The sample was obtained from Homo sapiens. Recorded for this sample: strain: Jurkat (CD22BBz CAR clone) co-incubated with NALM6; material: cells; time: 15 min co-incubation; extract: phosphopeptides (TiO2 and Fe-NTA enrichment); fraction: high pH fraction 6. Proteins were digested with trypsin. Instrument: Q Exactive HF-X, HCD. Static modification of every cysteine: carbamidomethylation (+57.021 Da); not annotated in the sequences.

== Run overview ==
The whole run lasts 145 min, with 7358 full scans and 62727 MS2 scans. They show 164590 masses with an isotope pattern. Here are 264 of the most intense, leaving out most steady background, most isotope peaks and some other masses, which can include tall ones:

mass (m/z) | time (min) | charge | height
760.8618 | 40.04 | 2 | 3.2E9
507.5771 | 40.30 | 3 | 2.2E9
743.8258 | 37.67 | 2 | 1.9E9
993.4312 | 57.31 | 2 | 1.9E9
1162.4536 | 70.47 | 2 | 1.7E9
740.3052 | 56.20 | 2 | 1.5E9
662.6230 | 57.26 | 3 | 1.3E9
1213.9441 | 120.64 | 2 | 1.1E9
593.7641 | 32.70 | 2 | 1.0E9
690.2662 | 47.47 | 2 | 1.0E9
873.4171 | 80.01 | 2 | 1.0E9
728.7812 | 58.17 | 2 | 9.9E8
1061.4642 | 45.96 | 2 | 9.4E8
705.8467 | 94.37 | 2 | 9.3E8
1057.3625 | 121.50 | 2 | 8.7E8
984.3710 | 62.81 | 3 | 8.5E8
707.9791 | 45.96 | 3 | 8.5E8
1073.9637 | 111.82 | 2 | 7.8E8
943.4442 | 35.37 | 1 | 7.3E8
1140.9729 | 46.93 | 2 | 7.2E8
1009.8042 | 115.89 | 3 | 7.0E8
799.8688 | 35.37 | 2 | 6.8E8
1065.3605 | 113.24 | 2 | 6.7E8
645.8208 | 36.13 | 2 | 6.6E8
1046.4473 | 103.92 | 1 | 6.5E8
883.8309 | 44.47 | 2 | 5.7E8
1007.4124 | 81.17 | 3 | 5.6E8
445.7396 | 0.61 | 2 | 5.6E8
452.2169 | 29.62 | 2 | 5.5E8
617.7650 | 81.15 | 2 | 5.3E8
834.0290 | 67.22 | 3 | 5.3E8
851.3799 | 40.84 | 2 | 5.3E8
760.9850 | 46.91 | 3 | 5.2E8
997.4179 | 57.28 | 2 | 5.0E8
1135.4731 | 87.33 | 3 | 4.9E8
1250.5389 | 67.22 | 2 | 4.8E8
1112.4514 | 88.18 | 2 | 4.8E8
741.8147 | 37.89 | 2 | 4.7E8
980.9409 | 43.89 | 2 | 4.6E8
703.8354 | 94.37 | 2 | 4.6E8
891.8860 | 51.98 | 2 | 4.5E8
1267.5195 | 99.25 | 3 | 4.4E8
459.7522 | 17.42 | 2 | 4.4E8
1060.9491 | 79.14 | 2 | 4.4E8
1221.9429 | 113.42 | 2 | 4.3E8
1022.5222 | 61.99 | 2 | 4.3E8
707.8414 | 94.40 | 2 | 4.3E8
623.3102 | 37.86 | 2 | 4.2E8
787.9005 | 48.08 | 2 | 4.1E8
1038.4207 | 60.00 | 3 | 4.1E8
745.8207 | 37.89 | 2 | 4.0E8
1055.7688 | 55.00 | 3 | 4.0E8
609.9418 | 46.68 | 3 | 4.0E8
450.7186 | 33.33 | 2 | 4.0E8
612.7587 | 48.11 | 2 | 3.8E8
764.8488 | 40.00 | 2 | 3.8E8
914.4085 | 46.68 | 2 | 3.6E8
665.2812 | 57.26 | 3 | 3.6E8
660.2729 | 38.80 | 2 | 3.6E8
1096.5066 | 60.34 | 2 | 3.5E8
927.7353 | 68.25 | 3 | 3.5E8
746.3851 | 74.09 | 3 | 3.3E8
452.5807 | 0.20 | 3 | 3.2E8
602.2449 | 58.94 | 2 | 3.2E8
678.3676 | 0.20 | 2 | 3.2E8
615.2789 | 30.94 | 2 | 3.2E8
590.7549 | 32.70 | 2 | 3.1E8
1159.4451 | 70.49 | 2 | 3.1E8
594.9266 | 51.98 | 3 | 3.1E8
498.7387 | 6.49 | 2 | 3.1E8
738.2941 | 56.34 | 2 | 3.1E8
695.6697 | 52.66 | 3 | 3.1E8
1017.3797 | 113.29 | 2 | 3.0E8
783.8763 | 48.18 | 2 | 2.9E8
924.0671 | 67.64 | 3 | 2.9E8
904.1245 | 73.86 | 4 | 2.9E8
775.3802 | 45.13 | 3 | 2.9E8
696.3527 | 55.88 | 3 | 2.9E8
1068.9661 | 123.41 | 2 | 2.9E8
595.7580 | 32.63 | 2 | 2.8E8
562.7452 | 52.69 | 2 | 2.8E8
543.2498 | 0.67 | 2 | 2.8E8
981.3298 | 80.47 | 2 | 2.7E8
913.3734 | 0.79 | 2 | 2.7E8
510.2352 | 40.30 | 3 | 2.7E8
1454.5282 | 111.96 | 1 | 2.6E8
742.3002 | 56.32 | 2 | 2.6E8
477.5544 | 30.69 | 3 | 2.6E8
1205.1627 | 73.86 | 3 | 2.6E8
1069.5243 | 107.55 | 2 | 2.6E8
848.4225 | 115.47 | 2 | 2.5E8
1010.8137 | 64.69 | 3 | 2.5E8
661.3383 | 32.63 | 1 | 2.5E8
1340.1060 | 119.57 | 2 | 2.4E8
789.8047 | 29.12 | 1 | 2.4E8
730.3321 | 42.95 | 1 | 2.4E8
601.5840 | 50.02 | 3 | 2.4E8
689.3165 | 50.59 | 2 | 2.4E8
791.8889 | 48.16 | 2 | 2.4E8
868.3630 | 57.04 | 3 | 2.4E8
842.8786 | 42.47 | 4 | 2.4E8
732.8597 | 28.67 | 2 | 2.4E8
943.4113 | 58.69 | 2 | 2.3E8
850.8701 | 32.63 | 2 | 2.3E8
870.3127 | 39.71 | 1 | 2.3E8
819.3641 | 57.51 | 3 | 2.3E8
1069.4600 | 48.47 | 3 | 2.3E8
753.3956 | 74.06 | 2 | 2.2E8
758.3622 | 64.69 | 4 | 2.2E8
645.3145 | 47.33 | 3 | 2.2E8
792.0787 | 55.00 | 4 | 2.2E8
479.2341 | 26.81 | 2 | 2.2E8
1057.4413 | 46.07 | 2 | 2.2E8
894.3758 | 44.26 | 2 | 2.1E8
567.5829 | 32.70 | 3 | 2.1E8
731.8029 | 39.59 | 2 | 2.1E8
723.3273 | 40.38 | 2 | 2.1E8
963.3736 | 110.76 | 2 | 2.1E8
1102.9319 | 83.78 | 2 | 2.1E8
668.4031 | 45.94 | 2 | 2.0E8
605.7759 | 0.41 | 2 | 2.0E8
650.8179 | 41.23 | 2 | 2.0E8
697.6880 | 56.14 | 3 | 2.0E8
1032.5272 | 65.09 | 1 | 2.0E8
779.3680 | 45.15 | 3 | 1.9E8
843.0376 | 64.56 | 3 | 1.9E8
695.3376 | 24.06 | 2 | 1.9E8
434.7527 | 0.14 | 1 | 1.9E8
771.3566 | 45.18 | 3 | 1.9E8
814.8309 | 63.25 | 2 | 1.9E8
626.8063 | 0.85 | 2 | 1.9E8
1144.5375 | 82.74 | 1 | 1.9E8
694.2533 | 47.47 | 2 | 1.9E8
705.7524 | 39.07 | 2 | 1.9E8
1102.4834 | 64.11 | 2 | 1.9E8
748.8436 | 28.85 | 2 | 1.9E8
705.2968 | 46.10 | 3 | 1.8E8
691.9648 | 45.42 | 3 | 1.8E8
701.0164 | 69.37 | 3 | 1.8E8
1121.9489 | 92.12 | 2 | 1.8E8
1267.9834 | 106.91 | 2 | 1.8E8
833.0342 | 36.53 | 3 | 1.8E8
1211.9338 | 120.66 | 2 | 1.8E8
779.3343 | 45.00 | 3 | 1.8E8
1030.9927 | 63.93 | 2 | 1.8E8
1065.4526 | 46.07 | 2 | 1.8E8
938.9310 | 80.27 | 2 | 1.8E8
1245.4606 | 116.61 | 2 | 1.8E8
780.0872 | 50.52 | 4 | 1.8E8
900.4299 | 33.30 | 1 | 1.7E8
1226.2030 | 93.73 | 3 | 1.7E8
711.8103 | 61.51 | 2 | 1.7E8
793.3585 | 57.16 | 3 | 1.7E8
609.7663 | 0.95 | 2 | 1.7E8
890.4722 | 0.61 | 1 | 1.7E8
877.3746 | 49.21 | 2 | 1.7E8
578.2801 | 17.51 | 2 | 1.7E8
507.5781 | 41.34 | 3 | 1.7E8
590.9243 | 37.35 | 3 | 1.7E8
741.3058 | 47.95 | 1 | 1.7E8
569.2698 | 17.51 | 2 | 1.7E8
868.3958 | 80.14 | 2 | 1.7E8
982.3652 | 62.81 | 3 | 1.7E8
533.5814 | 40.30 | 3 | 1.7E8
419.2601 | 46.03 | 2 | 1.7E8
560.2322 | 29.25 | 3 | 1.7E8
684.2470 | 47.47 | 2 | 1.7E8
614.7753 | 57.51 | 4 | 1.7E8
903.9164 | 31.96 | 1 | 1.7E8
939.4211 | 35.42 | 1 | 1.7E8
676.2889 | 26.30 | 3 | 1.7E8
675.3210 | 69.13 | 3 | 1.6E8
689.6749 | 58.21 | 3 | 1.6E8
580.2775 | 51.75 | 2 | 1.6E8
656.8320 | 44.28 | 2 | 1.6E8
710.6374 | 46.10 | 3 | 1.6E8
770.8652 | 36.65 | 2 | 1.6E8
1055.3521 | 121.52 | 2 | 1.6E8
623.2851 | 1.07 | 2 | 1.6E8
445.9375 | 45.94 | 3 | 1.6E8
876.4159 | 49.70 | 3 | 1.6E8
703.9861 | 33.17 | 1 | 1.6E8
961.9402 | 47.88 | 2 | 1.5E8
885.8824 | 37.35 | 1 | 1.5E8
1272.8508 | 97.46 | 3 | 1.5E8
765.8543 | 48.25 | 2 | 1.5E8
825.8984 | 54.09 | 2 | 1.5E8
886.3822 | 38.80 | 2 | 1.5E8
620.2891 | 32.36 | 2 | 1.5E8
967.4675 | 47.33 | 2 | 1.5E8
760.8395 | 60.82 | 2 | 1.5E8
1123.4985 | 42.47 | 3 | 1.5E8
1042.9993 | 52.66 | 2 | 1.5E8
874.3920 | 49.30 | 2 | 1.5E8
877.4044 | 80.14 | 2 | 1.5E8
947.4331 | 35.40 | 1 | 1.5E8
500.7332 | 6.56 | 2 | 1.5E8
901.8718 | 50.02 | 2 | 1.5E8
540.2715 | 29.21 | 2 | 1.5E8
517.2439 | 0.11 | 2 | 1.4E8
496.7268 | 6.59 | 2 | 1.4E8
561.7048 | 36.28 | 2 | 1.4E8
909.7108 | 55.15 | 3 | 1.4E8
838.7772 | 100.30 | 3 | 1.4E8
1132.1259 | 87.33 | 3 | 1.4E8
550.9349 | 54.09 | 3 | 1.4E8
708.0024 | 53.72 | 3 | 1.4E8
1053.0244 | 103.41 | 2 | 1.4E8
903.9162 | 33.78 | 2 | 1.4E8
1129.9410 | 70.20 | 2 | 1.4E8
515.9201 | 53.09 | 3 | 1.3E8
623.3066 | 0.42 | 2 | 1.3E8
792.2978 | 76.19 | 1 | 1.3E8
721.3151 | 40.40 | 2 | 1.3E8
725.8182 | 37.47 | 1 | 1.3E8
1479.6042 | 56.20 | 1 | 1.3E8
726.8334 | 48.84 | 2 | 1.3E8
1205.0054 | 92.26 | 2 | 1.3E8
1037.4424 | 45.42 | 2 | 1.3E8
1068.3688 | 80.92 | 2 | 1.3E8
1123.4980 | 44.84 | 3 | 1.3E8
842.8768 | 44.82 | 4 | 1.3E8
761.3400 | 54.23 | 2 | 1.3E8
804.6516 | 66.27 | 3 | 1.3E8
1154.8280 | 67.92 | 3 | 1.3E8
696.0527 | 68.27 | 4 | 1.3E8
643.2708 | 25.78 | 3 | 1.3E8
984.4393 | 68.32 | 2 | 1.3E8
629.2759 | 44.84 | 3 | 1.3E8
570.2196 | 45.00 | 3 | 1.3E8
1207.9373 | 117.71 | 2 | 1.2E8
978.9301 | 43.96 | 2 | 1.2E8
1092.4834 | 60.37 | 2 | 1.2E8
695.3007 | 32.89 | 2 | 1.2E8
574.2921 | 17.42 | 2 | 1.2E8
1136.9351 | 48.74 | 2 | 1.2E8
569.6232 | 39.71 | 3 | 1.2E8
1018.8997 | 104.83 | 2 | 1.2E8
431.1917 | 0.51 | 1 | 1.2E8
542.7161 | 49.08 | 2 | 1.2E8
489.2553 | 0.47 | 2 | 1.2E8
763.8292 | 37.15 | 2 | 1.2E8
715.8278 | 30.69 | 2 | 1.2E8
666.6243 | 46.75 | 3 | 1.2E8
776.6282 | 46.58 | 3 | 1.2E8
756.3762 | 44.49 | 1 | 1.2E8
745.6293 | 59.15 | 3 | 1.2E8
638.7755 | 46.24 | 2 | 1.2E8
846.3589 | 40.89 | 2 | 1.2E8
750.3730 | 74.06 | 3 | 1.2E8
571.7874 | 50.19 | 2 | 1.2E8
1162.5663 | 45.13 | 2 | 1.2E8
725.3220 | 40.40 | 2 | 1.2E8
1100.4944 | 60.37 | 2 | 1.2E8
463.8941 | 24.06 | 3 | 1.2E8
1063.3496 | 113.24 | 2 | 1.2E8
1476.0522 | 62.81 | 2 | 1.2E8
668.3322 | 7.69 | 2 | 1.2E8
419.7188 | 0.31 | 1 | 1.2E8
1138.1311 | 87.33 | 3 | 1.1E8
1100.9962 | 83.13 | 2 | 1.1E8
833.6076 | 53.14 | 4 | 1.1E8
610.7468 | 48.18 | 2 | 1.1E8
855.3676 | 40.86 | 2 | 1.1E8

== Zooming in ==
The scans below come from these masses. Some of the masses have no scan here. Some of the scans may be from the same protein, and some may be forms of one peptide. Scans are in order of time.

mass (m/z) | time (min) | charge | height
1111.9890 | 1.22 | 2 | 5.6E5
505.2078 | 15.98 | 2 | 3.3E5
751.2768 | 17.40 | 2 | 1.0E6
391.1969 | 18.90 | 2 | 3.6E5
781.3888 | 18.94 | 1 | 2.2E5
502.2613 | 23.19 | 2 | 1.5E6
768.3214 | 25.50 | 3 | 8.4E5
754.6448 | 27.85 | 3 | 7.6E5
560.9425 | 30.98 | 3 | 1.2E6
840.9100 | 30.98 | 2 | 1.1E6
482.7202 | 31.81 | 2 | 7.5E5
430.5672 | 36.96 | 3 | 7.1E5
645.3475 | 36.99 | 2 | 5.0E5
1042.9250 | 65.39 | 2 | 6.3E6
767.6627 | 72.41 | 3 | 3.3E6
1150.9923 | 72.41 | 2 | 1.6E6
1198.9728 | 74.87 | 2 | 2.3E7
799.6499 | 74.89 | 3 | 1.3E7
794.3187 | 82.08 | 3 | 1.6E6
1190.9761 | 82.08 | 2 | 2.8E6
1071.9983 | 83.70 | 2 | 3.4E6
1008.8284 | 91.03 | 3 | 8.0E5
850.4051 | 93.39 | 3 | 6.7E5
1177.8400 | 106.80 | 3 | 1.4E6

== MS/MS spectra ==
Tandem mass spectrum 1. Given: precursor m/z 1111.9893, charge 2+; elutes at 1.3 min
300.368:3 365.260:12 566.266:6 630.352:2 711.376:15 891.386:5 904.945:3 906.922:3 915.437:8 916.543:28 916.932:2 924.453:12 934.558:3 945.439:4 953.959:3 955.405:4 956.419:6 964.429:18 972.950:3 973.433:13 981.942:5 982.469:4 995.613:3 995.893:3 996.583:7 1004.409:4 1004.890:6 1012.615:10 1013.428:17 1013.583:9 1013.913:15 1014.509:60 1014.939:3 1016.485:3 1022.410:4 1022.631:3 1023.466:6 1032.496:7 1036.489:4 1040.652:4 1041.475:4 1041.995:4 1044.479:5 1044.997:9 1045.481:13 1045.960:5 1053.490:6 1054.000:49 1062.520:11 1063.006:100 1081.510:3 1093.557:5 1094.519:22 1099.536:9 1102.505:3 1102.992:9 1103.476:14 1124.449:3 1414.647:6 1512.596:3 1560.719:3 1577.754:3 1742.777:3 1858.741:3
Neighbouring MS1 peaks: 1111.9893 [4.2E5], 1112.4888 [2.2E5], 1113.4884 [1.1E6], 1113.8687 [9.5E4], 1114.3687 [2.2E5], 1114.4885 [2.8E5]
Rank 1: NSSR[+6.0201]DS[+79.9663]GR[+6.0201]GDSVSDSGSDALR[+6.0201] (0.35); alternatively NSS[+79.9663]R[+6.0201]DSGR[+6.0201]GDSVSDSGSDALR[+6.0201] (0.15); alternatively NS[+79.9663]SR[+6.0201]DSGR[+6.0201]GDSVSDSGSDALR[+6.0201] (0.15)
Same sequence; the site is what is uncertain.
Ion assignments (top candidate):
365.260	y(3)
566.266	b(5)
711.376	y(7)
972.950	b(20)-H3PO4²⁺
1013.428	b(20)-NH3²⁺
1045.960	y(20)-H2O²⁺
1063.006	precursor-H3PO4²⁺
1081.510	y(11)-H2O
1099.536	y(11)
1102.992	precursor-H2O²⁺
1103.476	precursor-NH3²⁺
1124.449	b(10)
1414.647	b(14)-H3PO4
1512.596	b(14)
1858.741	b(18)

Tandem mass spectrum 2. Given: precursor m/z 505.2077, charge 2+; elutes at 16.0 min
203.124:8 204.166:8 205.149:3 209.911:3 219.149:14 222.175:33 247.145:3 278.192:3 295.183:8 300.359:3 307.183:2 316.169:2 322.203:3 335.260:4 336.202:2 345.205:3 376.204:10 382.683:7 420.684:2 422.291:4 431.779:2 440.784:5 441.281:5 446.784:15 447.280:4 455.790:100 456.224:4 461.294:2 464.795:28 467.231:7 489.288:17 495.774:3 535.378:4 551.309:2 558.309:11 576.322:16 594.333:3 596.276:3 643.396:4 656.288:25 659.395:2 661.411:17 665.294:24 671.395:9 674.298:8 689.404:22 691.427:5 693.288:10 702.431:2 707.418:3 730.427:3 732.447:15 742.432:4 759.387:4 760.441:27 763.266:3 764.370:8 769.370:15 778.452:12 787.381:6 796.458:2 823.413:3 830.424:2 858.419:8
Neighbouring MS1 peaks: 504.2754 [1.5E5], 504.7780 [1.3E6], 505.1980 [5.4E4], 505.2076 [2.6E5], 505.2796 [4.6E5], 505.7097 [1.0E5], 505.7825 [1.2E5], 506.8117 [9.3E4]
Rank 1: FVS[+79.9663]EGDGGR[+6.0201] (0.80)
Ion assignments:
219.149	a(2)
247.145	b(2)
295.183	y(3)
316.169	b(3)-H3PO4
382.683	y(8)-H3PO4²⁺
456.224	precursor-H3PO4²⁺
467.231	y(5)
596.276	y(6)
665.294	y(7)-H3PO4
763.266	y(7)
764.370	y(8)-H3PO4

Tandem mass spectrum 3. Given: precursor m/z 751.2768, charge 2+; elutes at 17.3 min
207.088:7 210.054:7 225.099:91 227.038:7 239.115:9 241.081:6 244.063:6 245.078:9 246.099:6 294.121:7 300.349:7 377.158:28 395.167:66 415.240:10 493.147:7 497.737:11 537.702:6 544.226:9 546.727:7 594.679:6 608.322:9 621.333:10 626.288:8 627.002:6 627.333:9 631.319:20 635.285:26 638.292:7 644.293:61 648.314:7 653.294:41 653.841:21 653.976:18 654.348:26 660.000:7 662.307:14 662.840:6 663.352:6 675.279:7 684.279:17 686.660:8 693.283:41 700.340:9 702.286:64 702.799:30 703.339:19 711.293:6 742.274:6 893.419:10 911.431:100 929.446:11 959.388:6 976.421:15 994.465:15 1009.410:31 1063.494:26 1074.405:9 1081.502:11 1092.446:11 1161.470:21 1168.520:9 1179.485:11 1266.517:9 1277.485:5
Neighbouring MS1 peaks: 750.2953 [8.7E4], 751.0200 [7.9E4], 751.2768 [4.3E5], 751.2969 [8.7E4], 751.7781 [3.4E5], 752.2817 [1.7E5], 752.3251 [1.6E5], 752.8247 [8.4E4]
Rank 1: HSST[+79.9663]PNS[+79.9663]SEFSR[+6.0201] (0.90); alternatively HSST[+79.9663]PNSS[+79.9663]EFSR[+6.0201] (0.05)
Same sequence; the site is what is uncertain.
Ion assignments (top candidate):
207.088	b(2)-H2O
225.099	b(2)
294.121	b(3)-H2O
395.167	b(4)-H3PO4
415.240	y(3)
493.147	b(4)
546.727	y(9)-H3PO4²⁺
631.319	y(5)
700.340	y(6)-H3PO4
702.286	precursor-H3PO4²⁺
742.274	precursor-H2O²⁺
911.431	y(8)-H3PO4
1009.410	y(8)
1092.446	y(9)-H3PO4
1179.485	y(10)-H3PO4
1266.517	y(11)-H3PO4

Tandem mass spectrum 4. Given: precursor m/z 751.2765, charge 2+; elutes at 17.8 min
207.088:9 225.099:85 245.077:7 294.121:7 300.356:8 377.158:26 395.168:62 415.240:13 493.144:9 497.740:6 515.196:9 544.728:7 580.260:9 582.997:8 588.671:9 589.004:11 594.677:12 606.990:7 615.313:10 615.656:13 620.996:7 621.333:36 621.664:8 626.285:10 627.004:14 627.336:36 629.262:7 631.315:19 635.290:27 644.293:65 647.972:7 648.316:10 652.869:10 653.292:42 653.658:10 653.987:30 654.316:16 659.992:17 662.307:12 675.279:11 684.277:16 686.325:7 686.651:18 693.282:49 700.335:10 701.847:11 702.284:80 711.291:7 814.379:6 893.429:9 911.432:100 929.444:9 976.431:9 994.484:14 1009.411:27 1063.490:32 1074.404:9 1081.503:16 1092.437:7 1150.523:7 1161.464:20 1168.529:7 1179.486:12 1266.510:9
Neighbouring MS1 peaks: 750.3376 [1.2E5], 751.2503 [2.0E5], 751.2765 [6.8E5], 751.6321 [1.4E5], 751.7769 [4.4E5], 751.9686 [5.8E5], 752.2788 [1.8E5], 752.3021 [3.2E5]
Same precursor as scan 3 and at about the same time. Shared peaks include that scan's b(2), b(4), y(3), y(5) and y(8).
Rank 1: HSST[+79.9663]PNS[+79.9663]SEFSR[+6.0201] (0.75); alternatively HSS[+79.9663]TPNS[+79.9663]SEFSR[+6.0201] (0.15)
Same sequence; the site is what is uncertain.
Ion assignments (top candidate):
207.088	b(2)-H2O
225.099	b(2)
294.121	b(3)-H2O
395.168	b(4)-H3PO4
415.240	y(3)
493.144	b(4)
631.315	y(5)
700.335	y(6)-H3PO4
702.284	precursor-H3PO4²⁺
814.379	y(7)-H3PO4
911.432	y(8)-H3PO4
1009.411	y(8)
1179.486	y(10)-H3PO4
1266.510	y(11)-H3PO4

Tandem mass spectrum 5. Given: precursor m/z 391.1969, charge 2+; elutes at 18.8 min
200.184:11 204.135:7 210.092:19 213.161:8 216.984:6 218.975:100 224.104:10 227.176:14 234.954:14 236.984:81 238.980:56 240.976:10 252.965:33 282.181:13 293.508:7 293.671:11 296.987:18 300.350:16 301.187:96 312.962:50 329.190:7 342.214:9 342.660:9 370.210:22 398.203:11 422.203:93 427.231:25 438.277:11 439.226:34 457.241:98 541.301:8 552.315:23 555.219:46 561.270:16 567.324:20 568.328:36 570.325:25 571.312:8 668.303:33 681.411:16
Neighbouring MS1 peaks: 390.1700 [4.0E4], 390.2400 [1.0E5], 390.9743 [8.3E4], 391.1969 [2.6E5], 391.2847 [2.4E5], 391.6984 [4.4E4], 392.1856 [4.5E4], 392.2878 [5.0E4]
Rank 1: LLSS[+79.9663]PGK (0.95)
Ion assignments:
204.135	y(2)
227.176	b(2)
301.187	y(3)
370.210	y(4)-H3PO4
457.241	y(5)-H3PO4
555.219	y(5)
570.325	y(6)-H3PO4
668.303	y(6)

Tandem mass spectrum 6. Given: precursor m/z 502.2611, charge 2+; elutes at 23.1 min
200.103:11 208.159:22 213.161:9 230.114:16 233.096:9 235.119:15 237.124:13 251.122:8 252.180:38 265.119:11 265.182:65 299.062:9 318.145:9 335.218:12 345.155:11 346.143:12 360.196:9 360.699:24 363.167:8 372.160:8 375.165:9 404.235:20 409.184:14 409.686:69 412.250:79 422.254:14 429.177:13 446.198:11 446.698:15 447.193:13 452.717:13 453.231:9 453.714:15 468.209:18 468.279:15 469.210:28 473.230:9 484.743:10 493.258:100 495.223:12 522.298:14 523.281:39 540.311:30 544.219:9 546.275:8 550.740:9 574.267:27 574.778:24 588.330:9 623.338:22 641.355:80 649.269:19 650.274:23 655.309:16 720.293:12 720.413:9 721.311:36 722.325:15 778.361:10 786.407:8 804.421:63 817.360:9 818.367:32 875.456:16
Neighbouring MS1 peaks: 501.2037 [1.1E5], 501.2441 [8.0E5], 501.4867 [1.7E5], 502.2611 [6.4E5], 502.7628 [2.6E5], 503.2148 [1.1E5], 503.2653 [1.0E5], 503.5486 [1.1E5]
Rank 1: QAYTQFGGK[+4.0251] (0.99)
Ion assignments:
200.103	b(2)
208.159	y(2)
230.114	int. TQ
237.124	int. YT-CO
265.119	int. YT
265.182	y(3)
345.155	b(3)-H2O
346.143	b(3)-NH3
363.167	b(3)
412.250	y(4)
447.193	b(4)-NH3
493.258	precursor-H2O²⁺
523.281	y(5)-NH3
540.311	y(5)
574.267	b(5)-H2O
641.355	y(6)
786.407	y(7)-H2O
804.421	y(7)
875.456	y(8)

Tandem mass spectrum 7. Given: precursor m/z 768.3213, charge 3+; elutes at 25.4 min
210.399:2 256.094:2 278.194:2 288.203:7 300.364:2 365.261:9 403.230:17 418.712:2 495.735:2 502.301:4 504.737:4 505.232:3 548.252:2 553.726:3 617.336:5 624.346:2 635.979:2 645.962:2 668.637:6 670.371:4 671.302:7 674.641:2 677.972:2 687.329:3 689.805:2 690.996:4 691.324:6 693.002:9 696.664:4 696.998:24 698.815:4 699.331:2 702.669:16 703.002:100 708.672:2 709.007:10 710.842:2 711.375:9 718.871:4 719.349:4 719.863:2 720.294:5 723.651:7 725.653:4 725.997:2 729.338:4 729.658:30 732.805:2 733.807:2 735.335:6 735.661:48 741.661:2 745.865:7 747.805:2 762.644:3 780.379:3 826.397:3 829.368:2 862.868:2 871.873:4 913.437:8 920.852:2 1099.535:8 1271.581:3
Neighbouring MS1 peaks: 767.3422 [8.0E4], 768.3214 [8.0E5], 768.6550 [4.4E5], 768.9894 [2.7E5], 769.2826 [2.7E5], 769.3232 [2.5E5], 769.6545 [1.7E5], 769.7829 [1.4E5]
Rank 1: NSS[+79.9663]R[+6.0201]DS[+79.9663]GR[+6.0201]GDSVSDSGSDALR[+6.0201] (0.45); alternatively NS[+79.9663]SR[+6.0201]DS[+79.9663]GR[+6.0201]GDSVSDSGSDALR[+6.0201] (0.45)
Same sequence; the site is what is uncertain.
Ion assignments (top candidate):
365.261	y(3)
548.252	b(5)-H3PO4
553.726	b(10)-H3PO4²⁺
624.346	y(6)
711.375	y(7)
735.661	precursor-H3PO4³⁺
745.865	y(15)²⁺
747.805	b(14)-H3PO4²⁺
762.644	precursor-NH3³⁺
780.379	y(16)-H3PO4²⁺
826.397	y(8)
829.368	y(16)²⁺
913.437	y(9)
920.852	b(18)-H3PO4²⁺
1099.535	y(11)
1271.581	y(13)

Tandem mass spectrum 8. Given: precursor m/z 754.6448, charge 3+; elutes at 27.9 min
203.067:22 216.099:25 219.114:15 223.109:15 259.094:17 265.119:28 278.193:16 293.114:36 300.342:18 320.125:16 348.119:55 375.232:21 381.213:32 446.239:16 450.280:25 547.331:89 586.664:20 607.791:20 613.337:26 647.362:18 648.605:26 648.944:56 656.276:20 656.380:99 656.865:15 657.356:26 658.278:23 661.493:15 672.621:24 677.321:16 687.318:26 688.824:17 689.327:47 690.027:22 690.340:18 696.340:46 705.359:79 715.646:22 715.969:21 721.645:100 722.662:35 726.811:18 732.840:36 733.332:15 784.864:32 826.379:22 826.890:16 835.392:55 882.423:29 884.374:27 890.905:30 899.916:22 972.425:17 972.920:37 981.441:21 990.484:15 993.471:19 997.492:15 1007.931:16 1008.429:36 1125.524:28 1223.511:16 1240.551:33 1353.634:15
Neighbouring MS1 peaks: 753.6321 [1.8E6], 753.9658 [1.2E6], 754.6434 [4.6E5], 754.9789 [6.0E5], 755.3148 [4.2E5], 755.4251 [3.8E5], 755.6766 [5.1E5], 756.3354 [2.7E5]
Rank 1: DSYETSQLDDQS[+79.9663]AETHSHK[+4.0251] (0.90); alternatively DSYETSQLDDQSAET[+79.9663]HSHK[+4.0251] (0.05)
Same sequence; the site is what is uncertain.
Ion assignments (top candidate):
203.067	b(2)
348.119	b(3)-H2O
375.232	y(3)
613.337	y(5)
677.321	y(12)-H3PO4²⁺
784.864	y(14)-H3PO4²⁺
835.392	y(15)-H3PO4²⁺
884.374	y(15)²⁺
899.916	y(16)-H3PO4²⁺
981.441	y(17)-H3PO4²⁺
1125.524	y(10)-H3PO4
1223.511	y(10)
1240.551	y(11)-H3PO4
1353.634	y(12)-H3PO4

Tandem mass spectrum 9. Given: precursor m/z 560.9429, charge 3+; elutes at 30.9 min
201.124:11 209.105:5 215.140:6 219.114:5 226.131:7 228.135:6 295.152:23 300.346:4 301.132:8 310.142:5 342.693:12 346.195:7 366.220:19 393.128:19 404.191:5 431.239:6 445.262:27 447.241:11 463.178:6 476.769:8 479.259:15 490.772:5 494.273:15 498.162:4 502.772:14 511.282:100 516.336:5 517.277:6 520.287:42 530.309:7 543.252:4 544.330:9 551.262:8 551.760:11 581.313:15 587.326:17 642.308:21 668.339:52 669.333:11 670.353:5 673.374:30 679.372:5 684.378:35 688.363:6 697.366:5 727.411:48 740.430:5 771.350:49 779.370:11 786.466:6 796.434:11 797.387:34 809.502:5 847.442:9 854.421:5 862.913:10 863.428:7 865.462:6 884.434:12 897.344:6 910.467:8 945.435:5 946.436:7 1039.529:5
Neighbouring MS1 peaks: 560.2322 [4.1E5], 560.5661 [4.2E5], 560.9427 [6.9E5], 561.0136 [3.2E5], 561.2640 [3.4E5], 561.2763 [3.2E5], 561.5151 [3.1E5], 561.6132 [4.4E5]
Rank 1: R[+6.0201]NS[+79.9663]VVEIESSQGQR[+6.0201] (0.99)
Ion assignments:
346.195	b(3)-H3PO4
366.220	y(3)
445.262	b(4)-H3PO4
494.273	y(4)
544.330	b(5)-H3PO4
581.313	y(5)
642.308	b(5)
668.339	y(6)
673.374	b(6)-H3PO4
771.350	b(6)
779.370	y(7)-H2O
786.466	b(7)-H3PO4
797.387	y(7)
884.434	b(7)
910.467	y(8)

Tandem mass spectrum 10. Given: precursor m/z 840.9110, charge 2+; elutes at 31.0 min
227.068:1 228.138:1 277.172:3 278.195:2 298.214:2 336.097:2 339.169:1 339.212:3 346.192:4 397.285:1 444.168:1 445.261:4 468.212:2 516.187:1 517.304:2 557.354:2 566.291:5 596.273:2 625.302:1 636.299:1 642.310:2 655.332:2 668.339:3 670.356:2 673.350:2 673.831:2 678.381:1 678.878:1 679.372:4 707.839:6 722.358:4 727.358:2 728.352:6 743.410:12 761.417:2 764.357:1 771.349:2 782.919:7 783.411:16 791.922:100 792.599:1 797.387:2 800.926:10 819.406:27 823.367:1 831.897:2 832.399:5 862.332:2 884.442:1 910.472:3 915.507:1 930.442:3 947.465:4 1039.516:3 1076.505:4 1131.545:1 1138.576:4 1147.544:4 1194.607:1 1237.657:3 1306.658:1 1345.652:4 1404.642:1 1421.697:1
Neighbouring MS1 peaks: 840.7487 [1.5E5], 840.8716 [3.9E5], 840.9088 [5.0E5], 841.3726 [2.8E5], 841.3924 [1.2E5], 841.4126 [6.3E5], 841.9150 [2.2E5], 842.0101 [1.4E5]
Same neutral mass as scan 9, in a different charge state and at about the same time. Shared peaks include scan 9's b(5), b(6), b(7), y(6), y(7) and y(8).
Rank 1: R[+6.0201]NS[+79.9663]VVEIESSQGQR[+6.0201] (0.99)
Ion assignments:
277.172	b(2)
346.192	b(3)-H3PO4
444.168	b(3)
445.261	b(4)-H3PO4
642.310	b(5)
668.339	y(6)
771.349	b(6)
791.922	precursor-H3PO4²⁺
797.387	y(7)
831.897	precursor-H2O²⁺
832.399	precursor-NH3²⁺
884.442	b(7)
910.472	y(8)
915.507	b(8)-H3PO4
1039.516	y(9)
1138.576	y(10)
1237.657	y(11)
1306.658	y(12)-H3PO4
1404.642	y(12)

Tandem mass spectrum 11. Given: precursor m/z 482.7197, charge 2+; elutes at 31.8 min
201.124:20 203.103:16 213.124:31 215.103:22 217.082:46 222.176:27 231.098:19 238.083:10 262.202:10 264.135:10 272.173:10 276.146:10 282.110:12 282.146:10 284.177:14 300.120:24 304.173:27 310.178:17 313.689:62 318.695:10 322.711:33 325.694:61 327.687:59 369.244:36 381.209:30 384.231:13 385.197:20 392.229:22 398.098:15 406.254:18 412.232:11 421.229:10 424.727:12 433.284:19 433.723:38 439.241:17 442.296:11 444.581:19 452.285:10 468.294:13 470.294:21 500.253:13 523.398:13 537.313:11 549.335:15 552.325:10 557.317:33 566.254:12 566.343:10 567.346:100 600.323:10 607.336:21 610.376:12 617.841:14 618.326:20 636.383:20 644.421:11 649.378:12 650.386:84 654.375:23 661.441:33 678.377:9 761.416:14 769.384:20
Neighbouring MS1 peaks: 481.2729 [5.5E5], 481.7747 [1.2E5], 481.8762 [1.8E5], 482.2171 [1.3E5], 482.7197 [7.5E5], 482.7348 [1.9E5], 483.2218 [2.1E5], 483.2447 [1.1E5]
Rank 1: SET[+79.9663]PTFAK[+4.0251] (0.99)
Ion assignments:
217.082	b(2)
222.176	y(2)
284.177	y(5)²⁺
300.120	b(3)-H3PO4
325.694	y(6)-H3PO4²⁺
369.244	y(3)
398.098	b(3)
452.285	y(4)-H2O
470.294	y(4)
549.335	y(5)-H2O
567.346	y(5)
650.386	y(6)-H3PO4

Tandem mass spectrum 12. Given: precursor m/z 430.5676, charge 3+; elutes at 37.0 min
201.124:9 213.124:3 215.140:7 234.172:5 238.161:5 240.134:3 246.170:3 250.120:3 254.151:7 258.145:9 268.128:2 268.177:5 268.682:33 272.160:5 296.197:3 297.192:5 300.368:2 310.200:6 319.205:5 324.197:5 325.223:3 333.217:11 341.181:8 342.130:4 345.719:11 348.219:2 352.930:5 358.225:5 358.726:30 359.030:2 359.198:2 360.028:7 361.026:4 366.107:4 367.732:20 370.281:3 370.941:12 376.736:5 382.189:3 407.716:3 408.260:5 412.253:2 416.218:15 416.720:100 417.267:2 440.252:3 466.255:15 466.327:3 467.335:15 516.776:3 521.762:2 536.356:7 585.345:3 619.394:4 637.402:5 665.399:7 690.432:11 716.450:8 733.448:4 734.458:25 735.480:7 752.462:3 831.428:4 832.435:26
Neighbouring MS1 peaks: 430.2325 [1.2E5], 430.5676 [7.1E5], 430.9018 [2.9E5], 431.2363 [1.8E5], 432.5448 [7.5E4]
Rank 1: SGLTVPTS[+79.9663]PK[+4.0251]GR[+6.0201] (0.99)
Ion assignments:
201.124	int. TV
215.140	int. LT
234.172	y(4)²⁺
238.161	y(2)
240.134	b(3)-H2O
254.151	int. GLT-H2O
258.145	b(3)
268.682	y(5)-H3PO4²⁺
272.160	int. GLT
319.205	y(6)-H3PO4²⁺
341.181	b(4)-H2O
359.198	b(4)
366.107	int. PTS[+79.9663]
367.732	y(7)-H3PO4²⁺
370.281	y(3)
407.716	y(7)-H2O²⁺
416.720	y(7)²⁺
417.267	y(8)-H3PO4²⁺
440.252	b(5)-H2O
466.255	y(8)²⁺
467.335	y(4)
516.776	y(9)²⁺
536.356	y(5)-H3PO4
637.402	y(6)-H3PO4
734.458	y(7)-H3PO4
832.435	y(7)

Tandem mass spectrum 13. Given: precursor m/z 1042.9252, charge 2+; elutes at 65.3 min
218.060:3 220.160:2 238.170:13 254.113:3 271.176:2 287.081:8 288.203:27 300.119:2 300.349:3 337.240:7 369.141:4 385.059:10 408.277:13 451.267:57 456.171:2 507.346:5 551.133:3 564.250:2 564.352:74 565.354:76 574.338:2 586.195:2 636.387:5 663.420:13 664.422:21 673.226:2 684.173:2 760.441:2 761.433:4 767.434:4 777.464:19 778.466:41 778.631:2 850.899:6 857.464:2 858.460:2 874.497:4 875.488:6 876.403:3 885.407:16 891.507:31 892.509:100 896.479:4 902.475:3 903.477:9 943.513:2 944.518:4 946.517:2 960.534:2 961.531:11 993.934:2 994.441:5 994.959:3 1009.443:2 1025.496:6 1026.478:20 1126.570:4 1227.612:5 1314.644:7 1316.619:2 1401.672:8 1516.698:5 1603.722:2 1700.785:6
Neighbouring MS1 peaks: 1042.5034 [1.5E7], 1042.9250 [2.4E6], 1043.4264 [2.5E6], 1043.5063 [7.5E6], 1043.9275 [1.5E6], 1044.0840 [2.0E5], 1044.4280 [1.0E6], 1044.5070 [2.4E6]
Rank 1: CGS[+79.9663]PSDSSTTEEMEVAVSK[+4.0251] (0.99)
Ion assignments:
218.060	b(2)
220.160	y(2)-H2O
238.170	y(2)
287.081	b(3)-H3PO4
300.119	int. PSD
337.240	y(3)
385.059	b(3)
408.277	y(4)
507.346	y(5)
551.133	b(5)-H2O
586.195	b(6)-H3PO4
636.387	y(6)
673.226	b(7)-H3PO4
684.173	b(6)
767.434	y(7)
850.899	y(16)²⁺
885.407	y(17)-H3PO4²⁺
896.479	y(8)
993.934	precursor-H3PO4²⁺
1126.570	y(10)
1227.612	y(11)
1314.644	y(12)
1401.672	y(13)
1516.698	y(14)
1603.722	y(15)
1700.785	y(16)

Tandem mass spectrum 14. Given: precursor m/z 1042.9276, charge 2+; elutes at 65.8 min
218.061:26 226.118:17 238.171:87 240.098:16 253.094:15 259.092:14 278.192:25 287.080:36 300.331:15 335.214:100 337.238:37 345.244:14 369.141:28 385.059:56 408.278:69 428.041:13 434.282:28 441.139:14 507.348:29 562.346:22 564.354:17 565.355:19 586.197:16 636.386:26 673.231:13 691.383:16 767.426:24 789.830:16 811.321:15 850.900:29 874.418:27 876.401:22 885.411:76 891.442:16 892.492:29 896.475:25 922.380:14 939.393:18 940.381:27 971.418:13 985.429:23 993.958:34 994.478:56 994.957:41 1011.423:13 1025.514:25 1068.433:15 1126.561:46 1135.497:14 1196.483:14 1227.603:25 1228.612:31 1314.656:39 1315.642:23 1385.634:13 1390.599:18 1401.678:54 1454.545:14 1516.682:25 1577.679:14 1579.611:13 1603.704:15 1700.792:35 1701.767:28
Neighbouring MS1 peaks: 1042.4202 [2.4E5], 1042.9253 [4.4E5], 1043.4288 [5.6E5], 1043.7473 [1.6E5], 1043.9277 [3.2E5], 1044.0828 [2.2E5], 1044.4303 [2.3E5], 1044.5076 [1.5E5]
The same precursor as scan 13. Recurring here: that scan's y(10), y(11), y(12), y(13), y(14), y(15), y(16) and y(16)²⁺.
Rank 1: CGS[+79.9663]PSDSSTTEEMEVAVSK[+4.0251] (0.99)
Ion assignments:
218.061	b(2)
238.171	y(2)
259.092	int. EE
287.080	b(3)-H3PO4
337.238	y(3)
385.059	b(3)
408.278	y(4)
507.348	y(5)
586.197	b(6)-H3PO4
636.386	y(6)
673.231	b(7)-H3PO4
767.426	y(7)
850.900	y(16)²⁺
885.411	y(17)-H3PO4²⁺
896.475	y(8)
1025.514	y(9)
1126.561	y(10)
1227.603	y(11)
1228.612	y(11)+i
1314.656	y(12)
1401.678	y(13)
1516.682	y(14)
1579.611	b(15)-H3PO4
1603.704	y(15)
1700.792	y(16)

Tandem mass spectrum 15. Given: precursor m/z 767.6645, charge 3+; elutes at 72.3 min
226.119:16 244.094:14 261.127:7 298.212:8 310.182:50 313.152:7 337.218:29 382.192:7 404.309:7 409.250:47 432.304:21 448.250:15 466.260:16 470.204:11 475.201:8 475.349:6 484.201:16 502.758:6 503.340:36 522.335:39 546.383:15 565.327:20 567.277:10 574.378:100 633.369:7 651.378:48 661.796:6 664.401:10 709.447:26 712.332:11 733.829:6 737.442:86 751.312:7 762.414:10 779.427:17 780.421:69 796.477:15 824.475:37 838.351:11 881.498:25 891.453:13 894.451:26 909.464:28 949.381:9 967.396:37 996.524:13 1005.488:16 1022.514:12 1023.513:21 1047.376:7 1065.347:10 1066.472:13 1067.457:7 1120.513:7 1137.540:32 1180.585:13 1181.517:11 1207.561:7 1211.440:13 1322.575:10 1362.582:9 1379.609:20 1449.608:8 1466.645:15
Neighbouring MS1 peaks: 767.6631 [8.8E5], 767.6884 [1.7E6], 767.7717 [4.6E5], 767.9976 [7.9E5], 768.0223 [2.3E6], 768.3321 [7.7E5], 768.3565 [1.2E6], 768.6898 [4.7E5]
Rank 1: LMHNAS[+79.9663]DSEVDQDDVVEWK[+4.0251] (0.80); alternatively LMHNASDS[+79.9663]EVDQDDVVEWK[+4.0251] (0.20)
Same sequence; the site is what is uncertain.
Ion assignments (top candidate):
337.218	y(2)
382.192	b(3)
448.250	y(3)-H2O
466.260	y(3)
484.201	b(9)-H3PO4²⁺
502.758	y(8)-H2O²⁺
565.327	y(4)
567.277	b(5)
664.401	y(5)
751.312	b(7)-H3PO4
779.427	y(6)
838.351	b(8)-H3PO4
894.451	y(7)
967.396	b(9)-H3PO4
1005.488	y(8)-NH3
1022.514	y(8)
1047.376	b(9)-H2O
1066.472	b(10)-H3PO4
1120.513	y(9)-NH3
1137.540	y(9)

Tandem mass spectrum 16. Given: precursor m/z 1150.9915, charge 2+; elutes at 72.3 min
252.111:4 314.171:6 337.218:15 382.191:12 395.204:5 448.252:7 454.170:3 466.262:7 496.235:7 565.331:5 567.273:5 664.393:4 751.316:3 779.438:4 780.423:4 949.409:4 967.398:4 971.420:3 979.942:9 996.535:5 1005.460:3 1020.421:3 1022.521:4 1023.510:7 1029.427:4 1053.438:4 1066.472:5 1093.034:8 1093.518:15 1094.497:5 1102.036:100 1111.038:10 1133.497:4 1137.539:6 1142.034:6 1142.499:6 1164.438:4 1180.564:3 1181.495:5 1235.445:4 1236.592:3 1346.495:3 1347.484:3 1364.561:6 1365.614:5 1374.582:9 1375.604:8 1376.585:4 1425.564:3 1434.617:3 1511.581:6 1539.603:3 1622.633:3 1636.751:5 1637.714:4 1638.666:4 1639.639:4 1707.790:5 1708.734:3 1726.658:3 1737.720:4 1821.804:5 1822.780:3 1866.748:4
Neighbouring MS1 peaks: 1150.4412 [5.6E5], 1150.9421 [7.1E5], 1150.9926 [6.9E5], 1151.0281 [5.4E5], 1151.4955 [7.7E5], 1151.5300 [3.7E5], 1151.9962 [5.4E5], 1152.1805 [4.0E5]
Rank 1: LMHNAS[+79.9663]DSEVDQDDVVEWK[+4.0251] (0.55); alternatively LMHNASDS[+79.9663]EVDQDDVVEWK[+4.0251] (0.45)
Same sequence; the site is what is uncertain.
Ion assignments (top candidate):
314.171	int. DVV
337.218	y(2)
382.191	b(3)
448.252	y(3)-H2O
466.262	y(3)
496.235	b(4)
565.331	y(4)
567.273	b(5)
664.393	y(5)
751.316	b(7)-H3PO4
967.398	b(9)-H3PO4
979.942	y(17)-H3PO4²⁺
1020.421	y(17)-NH3²⁺
1022.521	y(8)
1066.472	b(10)-H3PO4
1137.539	y(9)
1164.438	b(10)
1181.495	b(11)-H3PO4
1236.592	y(10)
1539.603	b(14)-H3PO4
1636.751	y(14)-H3PO4
1638.666	b(15)-H3PO4
1707.790	y(15)-H3PO4
1737.720	b(16)-H3PO4
1821.804	y(16)-H3PO4

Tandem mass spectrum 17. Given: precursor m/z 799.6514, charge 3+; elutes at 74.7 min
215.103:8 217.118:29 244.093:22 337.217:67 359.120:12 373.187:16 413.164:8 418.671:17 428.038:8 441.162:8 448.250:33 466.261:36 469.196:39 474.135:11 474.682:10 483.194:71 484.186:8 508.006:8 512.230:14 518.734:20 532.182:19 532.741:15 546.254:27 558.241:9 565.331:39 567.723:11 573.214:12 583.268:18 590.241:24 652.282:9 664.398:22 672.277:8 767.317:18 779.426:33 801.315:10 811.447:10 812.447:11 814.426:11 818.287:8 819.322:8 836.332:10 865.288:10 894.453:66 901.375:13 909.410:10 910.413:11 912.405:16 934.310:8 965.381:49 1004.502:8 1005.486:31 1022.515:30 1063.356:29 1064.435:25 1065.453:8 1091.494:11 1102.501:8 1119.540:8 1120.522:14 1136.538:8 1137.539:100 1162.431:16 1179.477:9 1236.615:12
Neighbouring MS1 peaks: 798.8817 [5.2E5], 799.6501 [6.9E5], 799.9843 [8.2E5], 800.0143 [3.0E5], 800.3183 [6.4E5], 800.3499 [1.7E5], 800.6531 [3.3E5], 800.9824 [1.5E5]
Rank 1: LM[+15.9949]HNAS[+79.9663]DS[+79.9663]EVDQDDVVEWK[+4.0251] (0.99)
Ion assignments:
215.103	int. VD
244.093	int. DQ
337.217	y(2)
359.120	int. DQD
448.250	y(3)-H2O
466.261	y(3)
512.230	b(4)
532.182	b(9)-H3PO4²⁺
565.331	y(4)
583.268	b(5)
664.398	y(5)
767.317	b(7)-H3PO4
779.426	y(6)
818.287	b(14)-H3PO4²⁺
865.288	b(7)
894.453	y(7)
934.310	b(8)-H3PO4
1004.502	y(8)-H2O
1005.486	y(8)-NH3
1022.515	y(8)
1063.356	b(9)-H3PO4
1120.522	y(9)-NH3
1137.539	y(9)
1162.431	b(10)-H3PO4
1236.615	y(10)

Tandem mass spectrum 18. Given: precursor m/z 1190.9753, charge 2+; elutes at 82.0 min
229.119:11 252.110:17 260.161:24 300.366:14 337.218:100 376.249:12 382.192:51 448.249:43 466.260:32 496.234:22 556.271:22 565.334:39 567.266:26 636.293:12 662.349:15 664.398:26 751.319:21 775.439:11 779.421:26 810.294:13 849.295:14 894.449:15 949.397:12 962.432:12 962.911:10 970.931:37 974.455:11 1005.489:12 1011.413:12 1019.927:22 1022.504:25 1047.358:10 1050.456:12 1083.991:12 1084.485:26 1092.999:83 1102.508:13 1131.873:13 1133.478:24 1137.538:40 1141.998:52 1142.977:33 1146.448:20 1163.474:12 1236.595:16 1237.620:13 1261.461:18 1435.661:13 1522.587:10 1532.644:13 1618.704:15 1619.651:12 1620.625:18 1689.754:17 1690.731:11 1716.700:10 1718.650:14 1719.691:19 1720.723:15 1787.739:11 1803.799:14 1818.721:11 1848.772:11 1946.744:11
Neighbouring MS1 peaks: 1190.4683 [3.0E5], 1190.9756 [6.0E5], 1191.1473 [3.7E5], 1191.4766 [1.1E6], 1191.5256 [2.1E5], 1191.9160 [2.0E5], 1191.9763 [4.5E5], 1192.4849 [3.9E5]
Relative to scan 17, the neutral mass is about 16.00 Da lighter. The peaks in common include scan 17's y(3), y(4), y(5), y(6), y(7), y(8), y(9) and y(10). Shifted by that mass: scan 17's b(4) to 496.234, b(5) to 567.266, b(7) to 849.295.
Rank 1: LMHNAS[+79.9663]DS[+79.9663]EVDQDDVVEWK[+4.0251] (0.99)
Ion assignments:
229.119	int. EV
252.110	int. HN
337.218	y(2)
382.192	b(3)
448.249	y(3)-H2O
466.260	y(3)
496.234	b(4)
565.334	y(4)
567.266	b(5)
636.293	b(6)-H3PO4
664.398	y(5)
751.319	b(7)-H3PO4
779.421	y(6)
810.294	b(14)-H3PO4²⁺
849.295	b(7)
894.449	y(7)
1005.489	y(8)-NH3
1019.927	y(17)-H3PO4²⁺
1022.504	y(8)
1047.358	b(9)-H3PO4
1137.538	y(9)
1236.595	y(10)
1261.461	b(11)-H3PO4
1532.644	y(12)
1716.700	y(14)-H3PO4
1718.650	b(15)-H3PO4
1787.739	y(15)-H3PO4
1946.744	b(17)-H3PO4

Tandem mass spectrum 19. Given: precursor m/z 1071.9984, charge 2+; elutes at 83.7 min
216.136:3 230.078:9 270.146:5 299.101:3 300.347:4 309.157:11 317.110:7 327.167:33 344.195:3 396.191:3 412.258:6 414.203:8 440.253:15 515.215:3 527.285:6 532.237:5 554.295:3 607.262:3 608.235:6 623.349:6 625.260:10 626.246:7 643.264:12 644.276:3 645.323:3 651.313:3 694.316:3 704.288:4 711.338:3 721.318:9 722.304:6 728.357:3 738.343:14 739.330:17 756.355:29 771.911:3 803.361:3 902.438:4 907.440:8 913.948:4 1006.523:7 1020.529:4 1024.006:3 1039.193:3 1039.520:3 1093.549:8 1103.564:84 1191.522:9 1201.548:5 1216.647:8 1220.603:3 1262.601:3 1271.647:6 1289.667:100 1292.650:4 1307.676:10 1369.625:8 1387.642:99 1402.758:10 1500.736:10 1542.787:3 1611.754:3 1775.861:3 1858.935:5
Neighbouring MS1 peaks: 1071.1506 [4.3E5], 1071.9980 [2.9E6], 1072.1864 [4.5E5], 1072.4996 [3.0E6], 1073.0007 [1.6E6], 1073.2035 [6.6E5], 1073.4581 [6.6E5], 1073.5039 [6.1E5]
Rank 1: NDSPTQIPVSSDVCR[+6.0201]LT[+79.9663]PA (0.99)
Ion assignments:
230.078	b(2)
270.146	y(3)-H3PO4
299.101	b(3)-H2O
309.157	int. PTQ-H2O
317.110	b(3)
327.167	int. PTQ
414.203	int. SPTQ
440.253	int. PTQI
515.215	b(5)
625.260	b(6)-H2O
626.246	b(6)-NH3
643.264	b(6)
645.323	y(12)-H3PO4²⁺
694.316	y(12)²⁺
728.357	a(7)
738.343	b(7)-H2O
739.330	b(7)-NH3
756.355	b(7)
803.361	y(6)
902.438	y(7)
913.948	y(16)²⁺
1006.523	y(9)-H3PO4
1039.520	b(10)
1093.549	y(10)-H3PO4
1191.522	y(10)
1289.667	y(12)-H3PO4
1369.625	y(12)-H2O
1387.642	y(12)
1402.758	y(13)-H3PO4
1500.736	y(13)
1611.754	y(14)-NH3
1775.861	b(16)
1858.935	b(17)-H3PO4

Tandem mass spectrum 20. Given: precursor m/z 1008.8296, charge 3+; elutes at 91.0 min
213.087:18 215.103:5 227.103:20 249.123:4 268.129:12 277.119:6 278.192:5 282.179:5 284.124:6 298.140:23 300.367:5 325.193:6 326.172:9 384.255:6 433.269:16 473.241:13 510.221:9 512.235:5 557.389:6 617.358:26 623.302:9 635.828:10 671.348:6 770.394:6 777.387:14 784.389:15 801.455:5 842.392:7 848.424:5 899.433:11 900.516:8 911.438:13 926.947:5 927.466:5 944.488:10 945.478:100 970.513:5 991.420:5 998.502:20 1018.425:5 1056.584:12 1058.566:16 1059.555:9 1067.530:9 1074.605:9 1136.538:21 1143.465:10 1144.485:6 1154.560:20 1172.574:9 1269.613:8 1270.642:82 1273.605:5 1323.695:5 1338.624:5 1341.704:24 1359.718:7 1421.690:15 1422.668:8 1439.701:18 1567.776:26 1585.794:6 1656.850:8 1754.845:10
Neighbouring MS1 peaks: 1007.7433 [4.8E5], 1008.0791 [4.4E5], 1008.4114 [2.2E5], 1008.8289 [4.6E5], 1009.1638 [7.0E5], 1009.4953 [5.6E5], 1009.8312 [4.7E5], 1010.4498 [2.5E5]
Rank 1: LR[+6.0201]LS[+79.9663]VDEVSSPSTPEAPDIPACPSPGQK[+4.0251] (0.99)
Ion assignments:
213.087	int. PD
215.103	int. VD
227.103	int. PE
282.179	int. IPA
284.124	int. APD
298.140	int. PEA
326.172	int. PDI
433.269	y(4)
473.241	y(9)²⁺
510.221	int. PEAPD
512.235	int. PSTPE
557.389	b(5)-H3PO4
617.358	y(6)
623.302	int. PEAPDI
635.828	y(12)²⁺
671.348	y(13)²⁺
770.394	b(6)
777.387	y(7)
784.389	y(15)²⁺
801.455	b(7)-H3PO4
842.392	b(15)²⁺
848.424	y(8)
899.433	b(7)
900.516	b(8)-H3PO4
926.947	y(18)²⁺
927.466	y(9)-H2O
945.478	y(9)
970.513	a(8)
998.502	b(8)
1058.566	y(10)
1067.530	b(9)-H2O
1074.605	b(10)-H3PO4
1154.560	b(10)-H2O
1172.574	b(10)
1269.613	b(11)
1270.642	y(12)
1338.624	b(12)-H2O
1341.704	y(13)
1359.718	b(13)-H3PO4
1439.701	b(13)-H2O
1567.776	y(15)
1585.794	b(15)-H3PO4
1656.850	b(16)-H3PO4
1754.845	b(16)

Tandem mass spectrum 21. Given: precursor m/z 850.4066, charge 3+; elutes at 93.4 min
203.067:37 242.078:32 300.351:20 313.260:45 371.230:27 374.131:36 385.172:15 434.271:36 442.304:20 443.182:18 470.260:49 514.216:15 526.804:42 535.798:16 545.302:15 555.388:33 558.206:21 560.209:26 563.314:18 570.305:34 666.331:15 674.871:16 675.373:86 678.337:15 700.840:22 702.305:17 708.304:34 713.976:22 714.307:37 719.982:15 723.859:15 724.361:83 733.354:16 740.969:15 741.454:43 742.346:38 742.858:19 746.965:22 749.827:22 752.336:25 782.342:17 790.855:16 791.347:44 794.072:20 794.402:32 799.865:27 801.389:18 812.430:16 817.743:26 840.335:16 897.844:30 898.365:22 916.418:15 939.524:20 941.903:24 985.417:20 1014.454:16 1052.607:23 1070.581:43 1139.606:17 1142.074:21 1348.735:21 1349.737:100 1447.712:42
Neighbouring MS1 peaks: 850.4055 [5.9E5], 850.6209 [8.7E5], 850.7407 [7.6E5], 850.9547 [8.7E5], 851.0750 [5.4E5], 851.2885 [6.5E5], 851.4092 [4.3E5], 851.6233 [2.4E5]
Rank 1: APSEEDSLSSVPIS[+79.9663]PYK[+4.0251]DEPWK[+4.0251] (0.90)
Ion assignments:
385.172	b(4)
434.271	y(3)
514.216	b(5)
535.798	y(8)²⁺
545.302	y(4)-H2O
558.206	int. PSEED
563.314	y(4)
570.305	y(9)-H3PO4²⁺
675.373	y(11)-H3PO4²⁺
678.337	y(5)
724.361	y(11)²⁺
817.743	precursor-H3PO4³⁺
985.417	b(10)-H2O
1070.581	y(8)
1139.606	y(9)-H3PO4
1142.074	y(20)-H3PO4²⁺
1349.737	y(11)-H3PO4
1447.712	y(11)

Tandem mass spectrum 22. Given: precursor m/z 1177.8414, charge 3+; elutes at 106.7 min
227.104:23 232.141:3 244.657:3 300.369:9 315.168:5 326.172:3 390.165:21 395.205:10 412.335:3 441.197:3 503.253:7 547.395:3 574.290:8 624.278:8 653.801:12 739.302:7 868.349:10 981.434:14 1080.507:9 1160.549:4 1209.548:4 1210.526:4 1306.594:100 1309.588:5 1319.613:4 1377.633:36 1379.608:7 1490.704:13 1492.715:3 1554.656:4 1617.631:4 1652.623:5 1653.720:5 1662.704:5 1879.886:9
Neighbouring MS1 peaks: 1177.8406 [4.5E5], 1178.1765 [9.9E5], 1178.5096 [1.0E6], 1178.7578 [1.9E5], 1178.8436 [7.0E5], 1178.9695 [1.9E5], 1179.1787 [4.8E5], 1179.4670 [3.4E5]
Rank 1: EGIS[+79.9663]DGATM[+15.9949]KTFCGTPEYLAPEVLEDNDYGR (0.45); alternatively EGISDGATM[+15.9949]KTFCGT[+79.9663]PEYLAPEVLEDNDYGR (0.25); alternatively EGISDGAT[+79.9663]M[+15.9949]KTFCGTPEYLAPEVLEDNDYGR (0.10); alternatively EGISDGATM[+15.9949]KT[+79.9663]FCGTPEYLAPEVLEDNDYGR (0.10)
Same sequence; the site is what is uncertain.
Ion assignments (top candidate):
227.104	int. PE
232.141	y(2)
326.172	int. PEV
390.165	int. PEY
395.205	y(3)
503.253	int. PEYL
574.290	int. PEYLA
624.278	y(5)
653.801	y(11)²⁺
739.302	y(6)
868.349	y(7)
981.434	y(8)
1080.507	y(9)
1209.548	y(10)
1306.594	y(11)
1377.633	y(12)
1490.704	y(13)
1554.656	b(15)-H3PO4
1652.623	b(15)
1879.886	y(16)

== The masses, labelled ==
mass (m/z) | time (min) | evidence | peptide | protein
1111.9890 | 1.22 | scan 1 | NSSR[+6.0201]DS[+79.9663]GR[+6.0201]GDSVSDSGSDALR[+6.0201] (only a guess) | PDCD4, if the peptide is right
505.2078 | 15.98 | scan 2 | FVS[+79.9663]EGDGGR[+6.0201] (uncertain) | PDCD4, if the peptide is right
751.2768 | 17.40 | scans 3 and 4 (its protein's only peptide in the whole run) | HSST[+79.9663]PNS[+79.9663]SEFSR[+6.0201] (site uncertain) | SREK1IP1 (rests on one peptide)
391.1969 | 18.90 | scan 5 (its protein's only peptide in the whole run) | LLSS[+79.9663]PGK | PDZD2 (or a close relative) (rests on one peptide)
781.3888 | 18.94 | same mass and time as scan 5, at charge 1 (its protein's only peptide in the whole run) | LLSS[+79.9663]PGK | PDZD2 (or a close relative) (rests on one peptide)
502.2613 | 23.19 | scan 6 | QAYTQFGGK[+4.0251] | PSMA4
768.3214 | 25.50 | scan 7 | NSS[+79.9663]R[+6.0201]DS[+79.9663]GR[+6.0201]GDSVSDSGSDALR[+6.0201] (site uncertain) | PDCD4
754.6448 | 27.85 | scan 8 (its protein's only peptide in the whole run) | DSYETSQLDDQS[+79.9663]AETHSHK[+4.0251] (site uncertain) | SPP1 (rests on one peptide)
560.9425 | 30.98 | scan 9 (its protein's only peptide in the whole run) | R[+6.0201]NS[+79.9663]VVEIESSQGQR[+6.0201] | ZNF337 (rests on one peptide)
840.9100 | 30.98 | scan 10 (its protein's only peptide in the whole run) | R[+6.0201]NS[+79.9663]VVEIESSQGQR[+6.0201] | ZNF337 (rests on one peptide)
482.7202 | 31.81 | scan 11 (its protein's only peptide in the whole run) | SET[+79.9663]PTFAK[+4.0251] | CDT1 (rests on one peptide)
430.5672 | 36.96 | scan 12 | SGLTVPTS[+79.9663]PK[+4.0251]GR[+6.0201] | PDCD4
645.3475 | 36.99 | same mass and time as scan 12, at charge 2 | SGLTVPTS[+79.9663]PK[+4.0251]GR[+6.0201] | PDCD4
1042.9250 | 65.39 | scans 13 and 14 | CGS[+79.9663]PSDSSTTEEMEVAVSK[+4.0251] | AKT2
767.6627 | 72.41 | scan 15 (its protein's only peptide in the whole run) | LMHNAS[+79.9663]DSEVDQDDVVEWK[+4.0251] (site uncertain) | ADNP (rests on one peptide)
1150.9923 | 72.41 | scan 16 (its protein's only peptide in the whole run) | LMHNAS[+79.9663]DSEVDQDDVVEWK[+4.0251] (site uncertain) | ADNP (rests on one peptide)
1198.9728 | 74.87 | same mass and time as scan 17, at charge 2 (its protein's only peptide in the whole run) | LM[+15.9949]HNAS[+79.9663]DS[+79.9663]EVDQDDVVEWK[+4.0251] | ADNP (rests on one peptide)
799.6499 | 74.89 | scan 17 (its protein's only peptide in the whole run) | LM[+15.9949]HNAS[+79.9663]DS[+79.9663]EVDQDDVVEWK[+4.0251] | ADNP (rests on one peptide)
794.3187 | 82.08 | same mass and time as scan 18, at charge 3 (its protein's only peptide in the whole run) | LMHNAS[+79.9663]DS[+79.9663]EVDQDDVVEWK[+4.0251] | ADNP (rests on one peptide)
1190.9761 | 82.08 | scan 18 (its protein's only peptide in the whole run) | LMHNAS[+79.9663]DS[+79.9663]EVDQDDVVEWK[+4.0251] | ADNP (rests on one peptide)
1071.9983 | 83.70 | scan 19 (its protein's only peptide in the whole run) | NDSPTQIPVSSDVCR[+6.0201]LT[+79.9663]PA | TBC1D15 (or a close relative) (rests on one peptide)
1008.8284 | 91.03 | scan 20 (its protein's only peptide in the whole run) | LR[+6.0201]LS[+79.9663]VDEVSSPSTPEAPDIPACPSPGQK[+4.0251] | CDT1 (rests on one peptide)
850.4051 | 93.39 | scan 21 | APSEEDSLSSVPIS[+79.9663]PYK[+4.0251]DEPWK[+4.0251] | MRPS18B
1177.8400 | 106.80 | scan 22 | EGIS[+79.9663]DGATM[+15.9949]KTFCGTPEYLAPEVLEDNDYGR (site uncertain) | AKT2

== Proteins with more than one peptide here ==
- Scans 7 and 12: 2 peptides of Programmed cell death protein 4 (PDCD4, Q53EL6). These scans cover residues 66-98 of its 469 residues. Scans 1 and 2 may belong here too.
- Scans 11 and 20: 2 peptides of DNA replication factor Cdt1 (CDT1, Q9H211). These scans cover residues 70-97 and 211-218 of its 546 residues.
- Scans 13, 14 and 22: 2 peptides of RAC-beta serine/threonine-protein kinase (AKT2, P31751). These scans cover residues 124-142 and 299-329 of its 481 residues.